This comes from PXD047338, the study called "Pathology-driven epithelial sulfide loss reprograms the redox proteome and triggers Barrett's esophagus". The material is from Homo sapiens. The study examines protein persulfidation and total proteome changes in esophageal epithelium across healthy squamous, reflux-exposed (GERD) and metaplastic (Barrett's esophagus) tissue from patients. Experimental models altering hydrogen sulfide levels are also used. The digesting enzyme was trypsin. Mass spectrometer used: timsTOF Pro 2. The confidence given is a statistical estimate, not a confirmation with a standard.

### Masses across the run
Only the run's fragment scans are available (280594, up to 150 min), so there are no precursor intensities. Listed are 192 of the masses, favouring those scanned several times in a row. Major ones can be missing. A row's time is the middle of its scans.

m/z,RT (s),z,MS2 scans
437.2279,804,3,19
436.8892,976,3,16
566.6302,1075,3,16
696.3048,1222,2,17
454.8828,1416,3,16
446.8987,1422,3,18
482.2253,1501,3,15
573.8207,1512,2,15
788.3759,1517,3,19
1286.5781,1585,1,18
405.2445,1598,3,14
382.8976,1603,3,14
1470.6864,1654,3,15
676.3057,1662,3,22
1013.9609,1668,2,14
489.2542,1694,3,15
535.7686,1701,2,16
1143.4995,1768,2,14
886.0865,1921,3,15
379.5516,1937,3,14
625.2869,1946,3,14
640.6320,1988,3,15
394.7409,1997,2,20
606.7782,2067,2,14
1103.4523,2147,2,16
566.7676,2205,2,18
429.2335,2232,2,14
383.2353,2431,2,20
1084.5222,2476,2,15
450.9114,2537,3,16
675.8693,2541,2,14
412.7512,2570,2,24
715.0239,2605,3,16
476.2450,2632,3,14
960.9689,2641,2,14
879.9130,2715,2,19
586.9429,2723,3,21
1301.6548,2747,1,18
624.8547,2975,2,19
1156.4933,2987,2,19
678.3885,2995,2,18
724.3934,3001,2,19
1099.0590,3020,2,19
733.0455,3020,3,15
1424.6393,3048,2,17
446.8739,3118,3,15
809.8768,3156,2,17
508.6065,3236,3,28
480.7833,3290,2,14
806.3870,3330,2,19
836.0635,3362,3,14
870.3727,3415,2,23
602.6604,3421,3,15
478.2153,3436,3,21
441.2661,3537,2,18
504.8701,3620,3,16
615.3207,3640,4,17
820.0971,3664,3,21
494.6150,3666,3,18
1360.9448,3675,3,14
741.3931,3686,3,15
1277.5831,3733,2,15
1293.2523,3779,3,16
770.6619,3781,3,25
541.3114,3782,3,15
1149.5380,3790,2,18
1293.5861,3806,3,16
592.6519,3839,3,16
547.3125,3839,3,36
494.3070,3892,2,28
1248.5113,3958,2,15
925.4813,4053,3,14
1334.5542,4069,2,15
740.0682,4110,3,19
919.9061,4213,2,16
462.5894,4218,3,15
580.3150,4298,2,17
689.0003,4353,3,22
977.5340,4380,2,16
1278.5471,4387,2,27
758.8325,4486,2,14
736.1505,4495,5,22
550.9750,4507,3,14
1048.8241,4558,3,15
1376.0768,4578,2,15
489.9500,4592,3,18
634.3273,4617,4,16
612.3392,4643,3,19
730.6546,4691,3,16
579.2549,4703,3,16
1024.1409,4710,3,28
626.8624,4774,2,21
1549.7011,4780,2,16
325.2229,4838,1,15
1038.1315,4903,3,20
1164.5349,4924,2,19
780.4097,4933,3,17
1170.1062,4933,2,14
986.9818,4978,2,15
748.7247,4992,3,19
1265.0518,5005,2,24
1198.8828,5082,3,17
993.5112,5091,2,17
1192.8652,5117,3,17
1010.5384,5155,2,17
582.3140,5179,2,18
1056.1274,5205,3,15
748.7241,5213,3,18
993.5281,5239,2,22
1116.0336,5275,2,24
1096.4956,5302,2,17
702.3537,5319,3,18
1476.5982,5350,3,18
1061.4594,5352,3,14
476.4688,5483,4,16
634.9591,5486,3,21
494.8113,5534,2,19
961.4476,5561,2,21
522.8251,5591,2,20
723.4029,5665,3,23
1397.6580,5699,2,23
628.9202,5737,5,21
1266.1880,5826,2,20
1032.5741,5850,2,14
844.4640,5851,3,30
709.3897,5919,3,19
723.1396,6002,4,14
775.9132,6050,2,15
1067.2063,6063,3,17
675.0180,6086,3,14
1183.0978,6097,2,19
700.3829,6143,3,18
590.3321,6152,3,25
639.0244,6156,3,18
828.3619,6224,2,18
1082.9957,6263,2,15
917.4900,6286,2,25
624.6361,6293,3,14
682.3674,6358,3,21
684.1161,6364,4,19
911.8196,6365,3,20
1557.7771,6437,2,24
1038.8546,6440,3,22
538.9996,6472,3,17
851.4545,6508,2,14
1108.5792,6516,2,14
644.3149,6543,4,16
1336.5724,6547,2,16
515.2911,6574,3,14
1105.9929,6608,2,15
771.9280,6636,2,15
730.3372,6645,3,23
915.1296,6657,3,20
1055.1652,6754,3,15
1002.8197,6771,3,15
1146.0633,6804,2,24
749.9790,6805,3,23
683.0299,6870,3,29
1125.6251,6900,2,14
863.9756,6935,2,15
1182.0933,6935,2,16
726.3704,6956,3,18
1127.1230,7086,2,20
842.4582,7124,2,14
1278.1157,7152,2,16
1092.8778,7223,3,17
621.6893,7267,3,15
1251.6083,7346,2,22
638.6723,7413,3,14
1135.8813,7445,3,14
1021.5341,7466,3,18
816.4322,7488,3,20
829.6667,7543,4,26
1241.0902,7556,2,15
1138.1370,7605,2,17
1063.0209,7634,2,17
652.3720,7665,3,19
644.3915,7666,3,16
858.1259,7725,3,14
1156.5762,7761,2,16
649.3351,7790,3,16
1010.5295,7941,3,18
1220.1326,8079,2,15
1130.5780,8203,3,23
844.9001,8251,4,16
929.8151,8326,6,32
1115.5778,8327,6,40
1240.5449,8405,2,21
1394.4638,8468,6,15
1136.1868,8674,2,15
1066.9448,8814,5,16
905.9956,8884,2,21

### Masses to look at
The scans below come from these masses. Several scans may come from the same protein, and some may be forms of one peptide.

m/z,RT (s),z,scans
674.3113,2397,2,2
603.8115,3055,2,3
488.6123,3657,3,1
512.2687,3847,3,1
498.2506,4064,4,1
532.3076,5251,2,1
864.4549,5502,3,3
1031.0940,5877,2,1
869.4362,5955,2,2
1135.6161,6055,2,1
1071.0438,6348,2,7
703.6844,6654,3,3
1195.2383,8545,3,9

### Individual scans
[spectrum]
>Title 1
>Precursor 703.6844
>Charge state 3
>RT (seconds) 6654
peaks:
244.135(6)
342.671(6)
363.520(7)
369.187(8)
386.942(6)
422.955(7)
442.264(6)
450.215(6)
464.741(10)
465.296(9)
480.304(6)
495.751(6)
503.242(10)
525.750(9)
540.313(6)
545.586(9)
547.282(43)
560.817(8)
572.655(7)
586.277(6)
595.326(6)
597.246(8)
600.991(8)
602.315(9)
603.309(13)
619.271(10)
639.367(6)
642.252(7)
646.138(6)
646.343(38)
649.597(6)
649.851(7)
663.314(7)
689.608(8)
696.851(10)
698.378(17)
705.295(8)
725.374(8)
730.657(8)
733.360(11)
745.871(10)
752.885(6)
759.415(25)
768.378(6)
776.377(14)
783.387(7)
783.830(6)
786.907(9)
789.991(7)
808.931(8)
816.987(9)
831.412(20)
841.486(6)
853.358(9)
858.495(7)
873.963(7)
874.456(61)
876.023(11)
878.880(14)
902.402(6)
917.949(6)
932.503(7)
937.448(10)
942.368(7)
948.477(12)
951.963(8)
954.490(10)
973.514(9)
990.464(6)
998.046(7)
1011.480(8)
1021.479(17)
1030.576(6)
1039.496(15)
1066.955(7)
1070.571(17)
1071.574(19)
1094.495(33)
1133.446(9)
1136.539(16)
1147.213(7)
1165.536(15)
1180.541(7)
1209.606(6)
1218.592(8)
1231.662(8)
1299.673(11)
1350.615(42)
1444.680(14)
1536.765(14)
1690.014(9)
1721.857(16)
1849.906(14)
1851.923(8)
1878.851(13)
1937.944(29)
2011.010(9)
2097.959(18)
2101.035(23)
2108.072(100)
Fragment matches: 450.22 y4 | 547.28 y5 +P | 646.34 y6 +V | 759.42 y7 +I | 874.46 y8 +D | 973.51 y9 +V | 1070.57 y10 +P | 725.37 y13^2+ +LE(al)L | 1536.77 y14 +S | 1851.92 y17 +ESV | 1039.50 b10 | 1136.54 b11 +P | 1350.62 b13 +VD | 917.95 y17-NH3^2+ | 1021.48 b10-H2O | 1071.57 y10 M+1
ID: VASESVSLELPVDIVPDSTK, carrying an aluminium ion in place of three protons (+23.958 Da) at an undetermined site
Assignment confidence: 90%
Source protein: Alpha-2-macroglobulin-like protein 1 (A2ML1, A8K2U0)

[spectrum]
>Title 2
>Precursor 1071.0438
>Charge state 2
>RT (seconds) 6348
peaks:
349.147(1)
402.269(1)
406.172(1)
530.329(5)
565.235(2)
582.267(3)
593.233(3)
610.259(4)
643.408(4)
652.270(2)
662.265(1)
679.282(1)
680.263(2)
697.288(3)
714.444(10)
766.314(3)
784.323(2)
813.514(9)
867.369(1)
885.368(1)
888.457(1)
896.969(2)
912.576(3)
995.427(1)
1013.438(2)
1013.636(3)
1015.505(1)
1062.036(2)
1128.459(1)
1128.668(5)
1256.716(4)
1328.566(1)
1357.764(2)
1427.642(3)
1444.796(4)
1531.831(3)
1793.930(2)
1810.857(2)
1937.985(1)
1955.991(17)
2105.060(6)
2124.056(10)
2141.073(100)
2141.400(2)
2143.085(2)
Fragment matches: 402.27 y4 | 530.33 y5 +Q | 643.41 y6 +L | 714.44 y7 +A | 813.51 y8 +V | 912.58 y9 +V | 1013.64 y10 +T | 1128.67 y11 +D | 1256.72 y12 +Q | 1357.76 y13 +T | 1444.80 y14 +S | 1531.83 y15 +S | 896.97 y18^2+ +GGF | 1955.99 y19 +Y | 349.15 b3 +NAY | 406.17 b4 +G | 610.26 b6 +GF | 697.29 b7 +S | 784.32 b8 +S | 885.37 b9 +T | 1013.44 b10 +Q | 1128.46 b11 +D | 1328.57 b13 +TV | 1427.64 b14 +V | 1810.86 b18 | 888.46 y18-NH3^2+ | 1937.99 y19-H2O | 593.23 b6-NH3 | 679.28 b7-H2O | 680.26 b7-NH3 | 766.31 b8-H2O | 867.37 b9-H2O | 995.43 b10-H2O | 582.27 a6 | 1062.04 precursor-H2O^2+ | 2141.07 precursor
ID: NAYGGFSSTQDTVVALQALAK
Assignment confidence: 99%
Source protein: Alpha-2-macroglobulin-like protein 1 (A2ML1, A8K2U0)

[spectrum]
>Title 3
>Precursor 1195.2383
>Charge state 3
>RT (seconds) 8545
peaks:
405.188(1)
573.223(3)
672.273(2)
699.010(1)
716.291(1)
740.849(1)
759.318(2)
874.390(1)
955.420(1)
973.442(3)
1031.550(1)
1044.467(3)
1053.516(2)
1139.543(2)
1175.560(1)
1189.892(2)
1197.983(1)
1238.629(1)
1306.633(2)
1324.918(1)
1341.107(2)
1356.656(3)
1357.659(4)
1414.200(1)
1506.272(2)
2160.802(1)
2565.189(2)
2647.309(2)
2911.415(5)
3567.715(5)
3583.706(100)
Fragment matches: 1053.52 y19^2+ | 1139.54 y21^2+ +TA | 1356.66 y25^2+ | 1506.27 y28^2+ +VSL | 573.22 b6 | 672.27 b7 +V | 759.32 b8 +S | 973.44 b10 +LT | 1044.47 b11 +A | 1306.63 b13 +YV | 1341.11 b26^2+ | 955.42 b10-H2O | 3583.71 precursor
ID: GGVDDEVSLTAYVTAALLEM(ox)GKDVDDPM(ox)VSQGLR
Assignment confidence: 90%
Source protein: Alpha-2-macroglobulin-like protein 1 (A2ML1, A8K2U0)

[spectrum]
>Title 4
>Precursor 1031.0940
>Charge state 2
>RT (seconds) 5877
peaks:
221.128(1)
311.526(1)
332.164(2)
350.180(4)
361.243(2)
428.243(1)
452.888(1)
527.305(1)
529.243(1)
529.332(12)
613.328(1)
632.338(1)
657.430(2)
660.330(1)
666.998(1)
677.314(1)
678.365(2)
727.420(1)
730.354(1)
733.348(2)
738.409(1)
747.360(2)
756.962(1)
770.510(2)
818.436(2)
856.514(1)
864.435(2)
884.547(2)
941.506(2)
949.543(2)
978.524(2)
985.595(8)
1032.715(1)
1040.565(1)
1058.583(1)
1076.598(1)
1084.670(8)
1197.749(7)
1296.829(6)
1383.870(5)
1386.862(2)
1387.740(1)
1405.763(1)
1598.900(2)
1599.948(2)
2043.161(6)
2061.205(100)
Fragment matches: 361.24 y3 +TIK | 529.33 y5 +PA | 657.43 y6 +K | 770.51 y7 +L | 884.55 y8 +N | 985.60 y9 +T | 1084.67 y10 +V | 1197.75 y11 +L | 1296.83 y12 +V | 1383.87 y13 +S | 856.51 y16^2+ +ISQ | 864.44 b8 | 1076.60 b10 +LV | 332.16 b3-H2O | 660.33 b6-H2O | 747.36 b7-H2O | 1058.58 b10-H2O | 1387.74 b13-NH3 | 949.54 b18-NH3^2+ | 221.13 a2
ID: TFTISQSVLVTNLKPATIK
Assignment confidence: 99%
Source protein: Alpha-2-macroglobulin-like protein 1 (A2ML1, A8K2U0)

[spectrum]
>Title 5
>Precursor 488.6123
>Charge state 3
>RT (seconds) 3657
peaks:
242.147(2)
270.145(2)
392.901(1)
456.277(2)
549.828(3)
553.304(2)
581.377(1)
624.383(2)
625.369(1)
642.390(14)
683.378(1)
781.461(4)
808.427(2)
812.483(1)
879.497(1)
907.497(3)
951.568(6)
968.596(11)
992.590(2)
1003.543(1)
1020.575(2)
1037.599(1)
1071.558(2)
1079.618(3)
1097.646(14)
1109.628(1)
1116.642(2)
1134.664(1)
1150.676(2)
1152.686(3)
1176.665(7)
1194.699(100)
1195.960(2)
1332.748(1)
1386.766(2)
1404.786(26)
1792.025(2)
Fragment matches: no assignments
ID: none found

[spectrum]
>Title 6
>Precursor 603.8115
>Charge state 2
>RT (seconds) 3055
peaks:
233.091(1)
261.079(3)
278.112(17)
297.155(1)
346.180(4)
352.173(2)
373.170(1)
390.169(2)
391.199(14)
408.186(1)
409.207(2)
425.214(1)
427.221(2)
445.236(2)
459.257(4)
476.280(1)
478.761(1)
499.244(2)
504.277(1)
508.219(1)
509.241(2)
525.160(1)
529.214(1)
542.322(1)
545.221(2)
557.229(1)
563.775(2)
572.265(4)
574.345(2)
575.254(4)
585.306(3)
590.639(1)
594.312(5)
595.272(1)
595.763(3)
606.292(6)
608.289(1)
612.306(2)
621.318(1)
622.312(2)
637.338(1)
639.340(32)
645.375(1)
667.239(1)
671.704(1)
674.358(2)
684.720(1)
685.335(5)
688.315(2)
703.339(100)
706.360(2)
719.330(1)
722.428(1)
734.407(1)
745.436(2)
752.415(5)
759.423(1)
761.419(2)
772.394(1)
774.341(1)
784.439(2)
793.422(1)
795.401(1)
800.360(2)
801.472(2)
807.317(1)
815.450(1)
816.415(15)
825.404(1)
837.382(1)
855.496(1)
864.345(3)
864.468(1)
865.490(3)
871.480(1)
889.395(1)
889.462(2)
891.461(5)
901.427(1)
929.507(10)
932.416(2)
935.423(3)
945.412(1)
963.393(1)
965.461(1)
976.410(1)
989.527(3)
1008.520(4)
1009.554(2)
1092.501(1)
Fragment matches: 408.19 y3 +NM(ox)K | 509.24 y4 +T | 606.29 y5 +P | 703.34 y6 +P | 352.17 y6^2+ | 816.42 y7 +L | 929.51 y8 +I | 278.11 b2 +YN | 391.20 b3 +I | 504.28 b4 +L | 445.24 y4-CH4SO | 639.34 y6-CH4SO | 685.34 y6-H2O | 476.28 a4
ID: YNILPPTNM(ox)K
Assignment confidence: 99%
Source protein: Alpha-2-macroglobulin-like protein 1 (A2ML1, A8K2U0)

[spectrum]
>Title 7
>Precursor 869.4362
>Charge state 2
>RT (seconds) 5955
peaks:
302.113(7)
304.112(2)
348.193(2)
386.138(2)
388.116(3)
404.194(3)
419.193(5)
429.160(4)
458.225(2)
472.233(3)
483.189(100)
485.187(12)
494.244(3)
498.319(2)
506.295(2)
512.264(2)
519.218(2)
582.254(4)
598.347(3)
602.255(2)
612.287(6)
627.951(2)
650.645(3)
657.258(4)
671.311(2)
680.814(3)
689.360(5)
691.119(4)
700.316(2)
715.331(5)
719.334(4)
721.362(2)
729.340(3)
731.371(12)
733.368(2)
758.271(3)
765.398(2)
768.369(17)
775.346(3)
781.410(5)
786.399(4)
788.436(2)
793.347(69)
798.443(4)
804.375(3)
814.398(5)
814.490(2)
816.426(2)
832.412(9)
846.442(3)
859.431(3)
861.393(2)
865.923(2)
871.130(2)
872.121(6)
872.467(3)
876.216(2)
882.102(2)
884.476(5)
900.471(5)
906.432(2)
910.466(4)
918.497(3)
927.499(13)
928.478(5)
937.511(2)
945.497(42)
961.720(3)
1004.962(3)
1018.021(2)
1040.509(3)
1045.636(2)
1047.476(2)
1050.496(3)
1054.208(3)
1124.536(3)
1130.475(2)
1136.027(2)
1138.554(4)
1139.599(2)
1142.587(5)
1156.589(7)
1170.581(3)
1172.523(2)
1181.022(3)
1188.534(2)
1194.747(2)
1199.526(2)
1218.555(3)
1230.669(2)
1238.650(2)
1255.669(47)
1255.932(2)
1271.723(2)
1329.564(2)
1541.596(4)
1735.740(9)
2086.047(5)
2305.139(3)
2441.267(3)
Fragment matches: 386.14 y3 +GM(ox)Y | 483.19 y4 +P | 582.25 y5 +V | 793.35 y7 +PN | 906.43 y8 +L | 731.37 b6 | 832.41 b7 +T | 945.50 b8 +L | 1156.59 b10 +PN | 1255.67 b11 +V | 814.40 b7-H2O | 927.50 b8-H2O | 928.48 b8-NH3 | 1238.65 b11-NH3 | 302.11 int. PGM(ox) | 519.22 int. FQQD
ID: LVFQQDTLPNVPGM(ox)Y
Assignment confidence: 70%
Other possibilities: LVFQQDTLPNVP(ox)GMY (15%)
Same sequence; the site is what is uncertain.
Source protein: Alpha-2-macroglobulin-like protein 1 (A2ML1, A8K2U0)

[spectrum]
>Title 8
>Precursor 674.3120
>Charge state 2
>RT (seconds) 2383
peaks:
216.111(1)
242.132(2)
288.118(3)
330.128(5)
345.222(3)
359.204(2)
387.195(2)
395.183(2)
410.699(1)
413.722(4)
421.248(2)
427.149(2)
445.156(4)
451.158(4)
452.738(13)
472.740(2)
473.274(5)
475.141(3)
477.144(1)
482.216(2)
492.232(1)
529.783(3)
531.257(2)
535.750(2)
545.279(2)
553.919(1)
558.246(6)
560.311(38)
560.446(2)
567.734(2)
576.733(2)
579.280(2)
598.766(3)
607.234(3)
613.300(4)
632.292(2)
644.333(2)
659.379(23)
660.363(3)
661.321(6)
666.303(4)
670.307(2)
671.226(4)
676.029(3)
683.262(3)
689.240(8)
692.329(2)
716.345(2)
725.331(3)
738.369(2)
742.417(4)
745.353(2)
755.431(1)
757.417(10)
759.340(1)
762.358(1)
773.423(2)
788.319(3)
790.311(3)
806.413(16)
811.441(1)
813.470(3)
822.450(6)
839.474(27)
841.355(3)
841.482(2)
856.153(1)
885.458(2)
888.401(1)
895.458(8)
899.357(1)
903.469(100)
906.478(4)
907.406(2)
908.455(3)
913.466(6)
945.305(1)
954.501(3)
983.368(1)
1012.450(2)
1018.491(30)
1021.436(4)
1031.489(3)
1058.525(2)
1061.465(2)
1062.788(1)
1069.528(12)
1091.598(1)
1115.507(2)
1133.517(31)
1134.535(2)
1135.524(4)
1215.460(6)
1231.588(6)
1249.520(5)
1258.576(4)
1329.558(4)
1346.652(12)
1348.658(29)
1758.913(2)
Fragment matches: 345.22 y3 +GLR | 560.31 y5 +SQ | 659.38 y6 +V | 806.41 y7 +M(ox) | 903.47 y8 +P | 1018.49 y9 +D | 1133.52 y10 +D | 330.13 b3 +DVD | 445.16 b4 +D | 689.24 b6 +PM(ox) | 742.42 y7-CH4SO | 885.46 y8-H2O | 1115.51 y10-H2O | 671.23 b6-H2O
ID: DVDDPM(ox)VSQGLR
Assignment confidence: 99%
Source protein: Alpha-2-macroglobulin-like protein 1 (A2ML1, A8K2U0)

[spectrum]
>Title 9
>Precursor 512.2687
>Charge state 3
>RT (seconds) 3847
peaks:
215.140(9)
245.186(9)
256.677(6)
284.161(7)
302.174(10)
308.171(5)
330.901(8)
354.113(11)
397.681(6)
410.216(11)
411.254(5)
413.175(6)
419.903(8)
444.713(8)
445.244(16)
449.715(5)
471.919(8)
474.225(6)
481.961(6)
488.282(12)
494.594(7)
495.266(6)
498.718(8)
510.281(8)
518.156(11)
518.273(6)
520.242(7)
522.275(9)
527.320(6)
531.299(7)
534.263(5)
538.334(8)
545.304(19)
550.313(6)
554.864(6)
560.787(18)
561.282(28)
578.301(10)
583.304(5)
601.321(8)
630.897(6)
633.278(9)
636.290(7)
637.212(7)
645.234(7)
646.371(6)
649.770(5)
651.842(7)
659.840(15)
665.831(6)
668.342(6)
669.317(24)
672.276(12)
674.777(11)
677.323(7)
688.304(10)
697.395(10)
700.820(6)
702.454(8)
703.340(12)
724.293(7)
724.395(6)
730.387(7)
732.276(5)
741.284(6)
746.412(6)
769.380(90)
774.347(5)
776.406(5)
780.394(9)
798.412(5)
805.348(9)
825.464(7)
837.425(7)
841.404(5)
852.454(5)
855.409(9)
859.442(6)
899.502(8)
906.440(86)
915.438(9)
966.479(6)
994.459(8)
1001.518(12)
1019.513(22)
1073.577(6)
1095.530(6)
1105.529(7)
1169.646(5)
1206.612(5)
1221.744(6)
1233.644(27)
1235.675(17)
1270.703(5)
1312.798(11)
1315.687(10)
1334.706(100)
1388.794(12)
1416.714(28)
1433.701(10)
Fragment matches: 668.34 y6 | 769.38 y7 +T | 906.44 y8 +H | 1019.51 y9 +I | 560.79 y10^2+ +T | 1233.64 y11 +L | 1334.71 y12 +T | 724.40 y13^2+ +L | 302.17 b3 +SLT | 444.71 y8-H2O^2+ | 1001.52 y9-H2O | 284.16 b3-H2O
ID: SLTLTIHTSYVGSR
Assignment confidence: 90%
Source protein: Alpha-2-macroglobulin-like protein 1 (A2ML1, A8K2U0)

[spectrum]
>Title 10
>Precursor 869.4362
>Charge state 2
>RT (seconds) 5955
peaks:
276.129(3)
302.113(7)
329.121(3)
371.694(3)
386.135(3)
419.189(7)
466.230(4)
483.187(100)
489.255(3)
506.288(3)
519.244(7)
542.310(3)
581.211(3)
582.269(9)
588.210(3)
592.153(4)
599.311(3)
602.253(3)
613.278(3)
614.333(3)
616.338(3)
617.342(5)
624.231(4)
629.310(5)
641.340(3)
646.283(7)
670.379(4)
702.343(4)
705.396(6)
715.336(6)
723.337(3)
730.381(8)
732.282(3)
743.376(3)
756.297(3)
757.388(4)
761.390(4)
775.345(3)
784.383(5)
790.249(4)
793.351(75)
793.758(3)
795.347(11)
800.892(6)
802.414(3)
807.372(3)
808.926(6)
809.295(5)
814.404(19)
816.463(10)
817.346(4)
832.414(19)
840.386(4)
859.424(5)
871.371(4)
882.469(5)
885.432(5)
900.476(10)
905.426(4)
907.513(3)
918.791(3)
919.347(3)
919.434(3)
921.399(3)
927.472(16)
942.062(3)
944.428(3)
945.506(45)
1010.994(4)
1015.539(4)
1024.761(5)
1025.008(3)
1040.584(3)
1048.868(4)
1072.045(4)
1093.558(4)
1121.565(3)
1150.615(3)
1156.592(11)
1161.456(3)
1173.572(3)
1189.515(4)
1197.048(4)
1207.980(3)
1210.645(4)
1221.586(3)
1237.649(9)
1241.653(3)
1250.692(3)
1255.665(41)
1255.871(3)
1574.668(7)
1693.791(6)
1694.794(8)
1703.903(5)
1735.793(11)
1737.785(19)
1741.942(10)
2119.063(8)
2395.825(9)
Fragment matches: 329.12 y2 +M(ox)Y | 386.14 y3 +G | 483.19 y4 +P | 793.35 y7 +PNV | 616.34 b5 | 832.41 b7 +DT | 945.51 b8 +L | 1156.59 b10 +PN | 1255.67 b11 +V | 419.19 y4-CH4SO | 599.31 b5-NH3 | 814.40 b7-H2O | 927.47 b8-H2O | 1237.65 b11-H2O | 302.11 int. PGM(ox)
ID: LVFQQDTLPNVPGM(ox)Y
Assignment confidence: 85%
Source protein: Alpha-2-macroglobulin-like protein 1 (A2ML1, A8K2U0)

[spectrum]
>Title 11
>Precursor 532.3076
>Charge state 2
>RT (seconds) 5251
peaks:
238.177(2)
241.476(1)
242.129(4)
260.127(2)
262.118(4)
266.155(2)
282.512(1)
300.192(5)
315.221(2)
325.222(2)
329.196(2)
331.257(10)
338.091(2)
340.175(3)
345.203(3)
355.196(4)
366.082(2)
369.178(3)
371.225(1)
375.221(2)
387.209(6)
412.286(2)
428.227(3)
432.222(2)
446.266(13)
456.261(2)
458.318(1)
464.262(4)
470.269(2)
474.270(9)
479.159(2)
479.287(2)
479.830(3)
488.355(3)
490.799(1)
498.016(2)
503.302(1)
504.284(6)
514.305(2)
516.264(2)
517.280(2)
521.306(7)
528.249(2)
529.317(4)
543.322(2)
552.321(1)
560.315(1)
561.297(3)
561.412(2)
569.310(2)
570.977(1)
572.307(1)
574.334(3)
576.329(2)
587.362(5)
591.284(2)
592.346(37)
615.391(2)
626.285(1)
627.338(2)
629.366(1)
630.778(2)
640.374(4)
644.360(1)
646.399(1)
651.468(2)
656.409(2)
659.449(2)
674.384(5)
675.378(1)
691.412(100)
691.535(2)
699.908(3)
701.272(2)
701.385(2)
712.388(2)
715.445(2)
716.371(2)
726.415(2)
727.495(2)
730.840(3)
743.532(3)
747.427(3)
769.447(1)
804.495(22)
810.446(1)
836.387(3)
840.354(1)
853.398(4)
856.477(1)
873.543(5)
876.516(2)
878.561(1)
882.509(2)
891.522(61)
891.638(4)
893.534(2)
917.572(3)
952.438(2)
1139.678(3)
Fragment matches: 521.31 y4 | 592.35 y5 +A | 691.41 y6 +V | 804.50 y7 +I | 891.52 y8 +S | 446.27 y8^2+ | 260.13 b3 +ATS | 543.32 b6 +IVA | 504.28 y4-NH3 | 674.38 y6-NH3 | 355.20 b4-H2O | 262.12 int. AW(kyn) | 300.19 int. SIV | 371.23 int. SIVA | 474.27 int. IVAW(kyn)
ID: ATSIVAW(kyn)LAK
Assignment confidence: 85%
Source protein: Alpha-2-macroglobulin-like protein 1 (A2ML1, A8K2U0)

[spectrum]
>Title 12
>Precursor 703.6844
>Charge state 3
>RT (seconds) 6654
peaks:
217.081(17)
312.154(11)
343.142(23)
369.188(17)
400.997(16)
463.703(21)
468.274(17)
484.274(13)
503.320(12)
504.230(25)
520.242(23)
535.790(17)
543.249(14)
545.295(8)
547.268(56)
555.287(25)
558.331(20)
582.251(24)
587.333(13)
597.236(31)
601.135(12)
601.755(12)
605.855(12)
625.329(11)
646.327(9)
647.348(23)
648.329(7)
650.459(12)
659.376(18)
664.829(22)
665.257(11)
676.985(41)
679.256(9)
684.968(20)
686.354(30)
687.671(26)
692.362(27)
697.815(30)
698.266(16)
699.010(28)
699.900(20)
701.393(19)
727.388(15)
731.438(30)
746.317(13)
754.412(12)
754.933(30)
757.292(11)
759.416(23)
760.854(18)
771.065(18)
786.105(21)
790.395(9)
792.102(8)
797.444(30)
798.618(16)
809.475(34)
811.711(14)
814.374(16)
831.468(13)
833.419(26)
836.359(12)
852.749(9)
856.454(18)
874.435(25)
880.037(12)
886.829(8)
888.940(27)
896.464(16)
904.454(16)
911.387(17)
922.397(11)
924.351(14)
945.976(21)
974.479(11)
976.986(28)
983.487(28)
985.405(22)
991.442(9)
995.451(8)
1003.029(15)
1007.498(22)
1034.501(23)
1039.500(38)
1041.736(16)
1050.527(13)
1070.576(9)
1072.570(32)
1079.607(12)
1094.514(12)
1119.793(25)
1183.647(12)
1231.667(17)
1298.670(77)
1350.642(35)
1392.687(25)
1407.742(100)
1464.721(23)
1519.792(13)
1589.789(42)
Fragment matches: 547.27 y5 | 646.33 y6 +V | 759.42 y7 +I | 874.44 y8 +D | 1070.58 y10 +PV | 535.79 y10^2+ | 1183.65 y11 +L | 597.24 b6 | 1039.50 b10 | 1350.64 b13 +PVD | 856.45 y8-H2O | 648.33 y12-NH3^2+ | 1407.74 y13-H2O | 797.44 y15-H2O^2+
ID: VASESVSLELPVDIVPDSTK, carrying an aluminium ion in place of three protons (+23.958 Da) at an undetermined site
Assignment confidence: 40%
Source protein: Alpha-2-macroglobulin-like protein 1 (A2ML1, A8K2U0), if the peptide is right

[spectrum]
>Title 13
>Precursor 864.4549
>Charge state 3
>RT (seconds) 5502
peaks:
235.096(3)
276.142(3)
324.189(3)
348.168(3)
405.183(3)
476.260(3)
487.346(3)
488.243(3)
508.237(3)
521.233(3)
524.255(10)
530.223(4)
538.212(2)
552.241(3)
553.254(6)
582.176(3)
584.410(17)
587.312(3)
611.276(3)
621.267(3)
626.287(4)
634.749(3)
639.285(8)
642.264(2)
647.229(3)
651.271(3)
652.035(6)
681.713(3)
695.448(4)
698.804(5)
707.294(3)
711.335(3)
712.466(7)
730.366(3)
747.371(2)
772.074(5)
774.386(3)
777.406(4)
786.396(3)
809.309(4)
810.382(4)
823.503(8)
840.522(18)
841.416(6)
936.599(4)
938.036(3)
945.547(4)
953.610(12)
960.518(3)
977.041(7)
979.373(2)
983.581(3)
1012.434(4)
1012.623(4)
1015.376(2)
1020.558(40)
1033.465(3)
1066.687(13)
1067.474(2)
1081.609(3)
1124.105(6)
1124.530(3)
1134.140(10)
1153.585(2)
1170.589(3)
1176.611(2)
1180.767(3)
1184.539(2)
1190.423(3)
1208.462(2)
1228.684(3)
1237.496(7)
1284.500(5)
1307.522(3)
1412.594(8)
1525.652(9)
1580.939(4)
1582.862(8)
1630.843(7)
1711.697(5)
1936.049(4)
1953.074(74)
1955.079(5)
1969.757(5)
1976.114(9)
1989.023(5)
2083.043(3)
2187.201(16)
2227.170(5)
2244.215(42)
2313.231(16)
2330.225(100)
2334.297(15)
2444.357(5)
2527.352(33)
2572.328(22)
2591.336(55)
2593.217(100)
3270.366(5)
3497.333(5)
Fragment matches: 584.41 y5 | 712.47 y6 +Q | 840.52 y7 +Q | 953.61 y8 +L | 1066.69 y9 +L | 1953.07 y17 | 977.04 y17^2+ | 1020.56 y18^2+ +S | 2187.20 y19 +F | 2244.22 y20 +G | 2444.36 y22 +LS | 405.18 b4 | 552.24 b5 +F | 639.29 b6 +S | 1284.50 b12 | 1412.59 b13 +Q | 1525.65 b14 +L | 695.45 y6-NH3 | 823.50 y7-NH3 | 936.60 y8-NH3 | 1936.05 y17-NH3 | 1976.11 y18-CH4SO | 2227.17 y20-NH3 | 2313.23 y21-H2O | 621.27 b6-H2O | 524.26 a5 | 2591.34 precursor
ID: M(ox)LSGFSPM(ox)EGTNQLLLQQPLVKK
Assignment confidence: 99%
Source protein: Alpha-2-macroglobulin-like protein 1 (A2ML1, A8K2U0)

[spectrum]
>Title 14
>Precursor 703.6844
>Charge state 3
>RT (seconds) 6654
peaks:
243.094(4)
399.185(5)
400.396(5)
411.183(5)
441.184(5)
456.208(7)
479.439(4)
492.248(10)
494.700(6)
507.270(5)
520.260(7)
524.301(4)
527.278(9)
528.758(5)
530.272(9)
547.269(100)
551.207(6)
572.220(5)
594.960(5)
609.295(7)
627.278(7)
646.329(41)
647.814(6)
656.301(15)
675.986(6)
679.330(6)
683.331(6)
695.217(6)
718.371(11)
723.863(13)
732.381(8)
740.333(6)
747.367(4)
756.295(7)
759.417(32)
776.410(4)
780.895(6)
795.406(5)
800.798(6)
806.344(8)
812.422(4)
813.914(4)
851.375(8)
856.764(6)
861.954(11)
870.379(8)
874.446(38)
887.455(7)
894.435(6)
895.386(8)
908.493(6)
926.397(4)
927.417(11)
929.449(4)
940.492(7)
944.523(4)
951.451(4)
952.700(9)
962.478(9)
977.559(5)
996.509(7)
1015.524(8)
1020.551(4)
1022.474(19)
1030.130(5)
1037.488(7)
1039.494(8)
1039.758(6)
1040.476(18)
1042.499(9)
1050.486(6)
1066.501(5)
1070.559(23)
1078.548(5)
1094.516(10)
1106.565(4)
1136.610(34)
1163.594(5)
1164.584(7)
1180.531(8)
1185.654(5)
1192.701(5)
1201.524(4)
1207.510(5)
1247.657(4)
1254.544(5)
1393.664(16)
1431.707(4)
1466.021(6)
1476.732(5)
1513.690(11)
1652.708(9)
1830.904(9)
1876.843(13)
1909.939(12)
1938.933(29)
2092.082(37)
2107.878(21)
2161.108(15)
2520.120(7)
Fragment matches: 547.27 y5 | 646.33 y6 +V | 759.42 y7 +I | 874.45 y8 +D | 1070.56 y10 +PV | 1938.93 y18 | 926.40 b9 | 1039.49 b10 +L | 527.28 y10-NH3^2+ | 1431.71 y13-H2O | 456.21 b5-H2O | 399.19 int. VPDS | 524.30 int. PVDIV
ID: VASESVSLELPVDIVPDSTK and an aluminium ion in place of three protons (+23.958 Da), position not fixed by the fragments
Assignment confidence: 40%
Source protein: Alpha-2-macroglobulin-like protein 1 (A2ML1, A8K2U0), if the peptide is right

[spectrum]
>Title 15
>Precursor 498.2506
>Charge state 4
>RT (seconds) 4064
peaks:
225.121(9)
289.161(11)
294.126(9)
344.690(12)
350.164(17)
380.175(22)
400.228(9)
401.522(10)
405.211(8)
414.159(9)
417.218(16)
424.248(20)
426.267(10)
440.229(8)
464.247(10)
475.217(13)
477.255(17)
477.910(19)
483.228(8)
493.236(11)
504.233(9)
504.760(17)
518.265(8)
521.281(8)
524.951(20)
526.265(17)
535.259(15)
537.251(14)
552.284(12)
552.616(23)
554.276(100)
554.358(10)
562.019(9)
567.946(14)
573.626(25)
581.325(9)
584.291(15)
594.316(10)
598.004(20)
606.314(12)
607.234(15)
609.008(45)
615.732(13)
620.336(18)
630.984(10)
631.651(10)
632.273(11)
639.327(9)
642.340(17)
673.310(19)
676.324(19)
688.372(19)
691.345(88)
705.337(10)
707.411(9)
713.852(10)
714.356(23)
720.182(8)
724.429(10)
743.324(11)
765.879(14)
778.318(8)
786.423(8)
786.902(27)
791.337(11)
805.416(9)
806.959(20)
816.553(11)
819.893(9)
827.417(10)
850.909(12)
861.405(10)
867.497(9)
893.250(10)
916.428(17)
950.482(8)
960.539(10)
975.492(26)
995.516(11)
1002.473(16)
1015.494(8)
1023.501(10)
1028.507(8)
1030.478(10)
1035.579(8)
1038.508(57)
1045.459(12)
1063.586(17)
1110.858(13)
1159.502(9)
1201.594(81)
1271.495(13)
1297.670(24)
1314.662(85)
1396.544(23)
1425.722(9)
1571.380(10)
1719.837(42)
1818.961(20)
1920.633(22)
Fragment matches: 289.16 y2 +NR | 417.22 y3 +Q | 554.28 y4 +H | 691.35 y5 +H | 1038.51 y8 +SFL | 1201.59 y9 +Y | 1314.66 y10 +L | 786.42 y12^2+ +KE | 573.63 y13^3+ +M(ox) | 676.32 b6 | 567.95 b14^3+ | 537.25 y4-NH3 | 1425.72 y11-H2O | 713.85 y11-NH3^2+ | 850.91 y13-H2O^2+ | 518.27 int. M(ox)KEL
ID: TAVM(ox)KELYSFLHHQNR
Assignment confidence: 99%
Source protein: Uridylate-specific endoribonuclease (ENDOU, P21128)

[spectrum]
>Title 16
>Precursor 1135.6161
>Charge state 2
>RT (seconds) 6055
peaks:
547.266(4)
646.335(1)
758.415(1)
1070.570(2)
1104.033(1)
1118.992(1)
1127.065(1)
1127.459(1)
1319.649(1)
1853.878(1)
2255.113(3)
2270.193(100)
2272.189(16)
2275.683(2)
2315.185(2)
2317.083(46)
Fragment matches: 547.27 y5 | 646.34 y6 +V | 1070.57 y10 | 758.42 b8
ID: GKVASESVSLELPVDIVPDSTK
Assignment confidence: 60%
Source protein: Alpha-2-macroglobulin-like protein 1 (A2ML1, A8K2U0), if the peptide is right

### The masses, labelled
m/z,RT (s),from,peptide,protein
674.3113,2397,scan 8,DVDDPM(ox)VSQGLR,A2ML1
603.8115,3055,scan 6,YNILPPTNM(ox)K,A2ML1
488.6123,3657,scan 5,unassigned,-
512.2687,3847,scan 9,SLTLTIHTSYVGSR,A2ML1
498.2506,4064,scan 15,TAVM(ox)KELYSFLHHQNR,ENDOU
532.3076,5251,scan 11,ATSIVAW(kyn)LAK,A2ML1
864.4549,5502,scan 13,M(ox)LSGFSPM(ox)EGTNQLLLQQPLVKK,A2ML1
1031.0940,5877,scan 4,TFTISQSVLVTNLKPATIK,A2ML1
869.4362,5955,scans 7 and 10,LVFQQDTLPNVPGM(ox)Y,A2ML1
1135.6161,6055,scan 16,GKVASESVSLELPVDIVPDSTK (uncertain),"A2ML1, if the peptide is right"
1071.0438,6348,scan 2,NAYGGFSSTQDTVVALQALAK,A2ML1
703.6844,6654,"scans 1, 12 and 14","VASESVSLELPVDIVPDSTK, carrying an aluminium ion in place of three protons (+23.958 Da) at an undetermined site",A2ML1
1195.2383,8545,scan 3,GGVDDEVSLTAYVTAALLEM(ox)GKDVDDPM(ox)VSQGLR,A2ML1

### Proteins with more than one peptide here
- Scans 1, 2, 3, 4, 6, 7, 8, 9, 10, 11 and 13: 10 peptides of Alpha-2-macroglobulin-like protein 1 (A2ML1, A8K2U0). These scans cover residues 924-943, 1089-1122, 1218-1227, 1230-1250, 1284-1298, 1316-1325, 1346-1359, 1371-1393 and 1416-1434 of its 1454 residues. Scans 12, 14 and 16 may belong here too.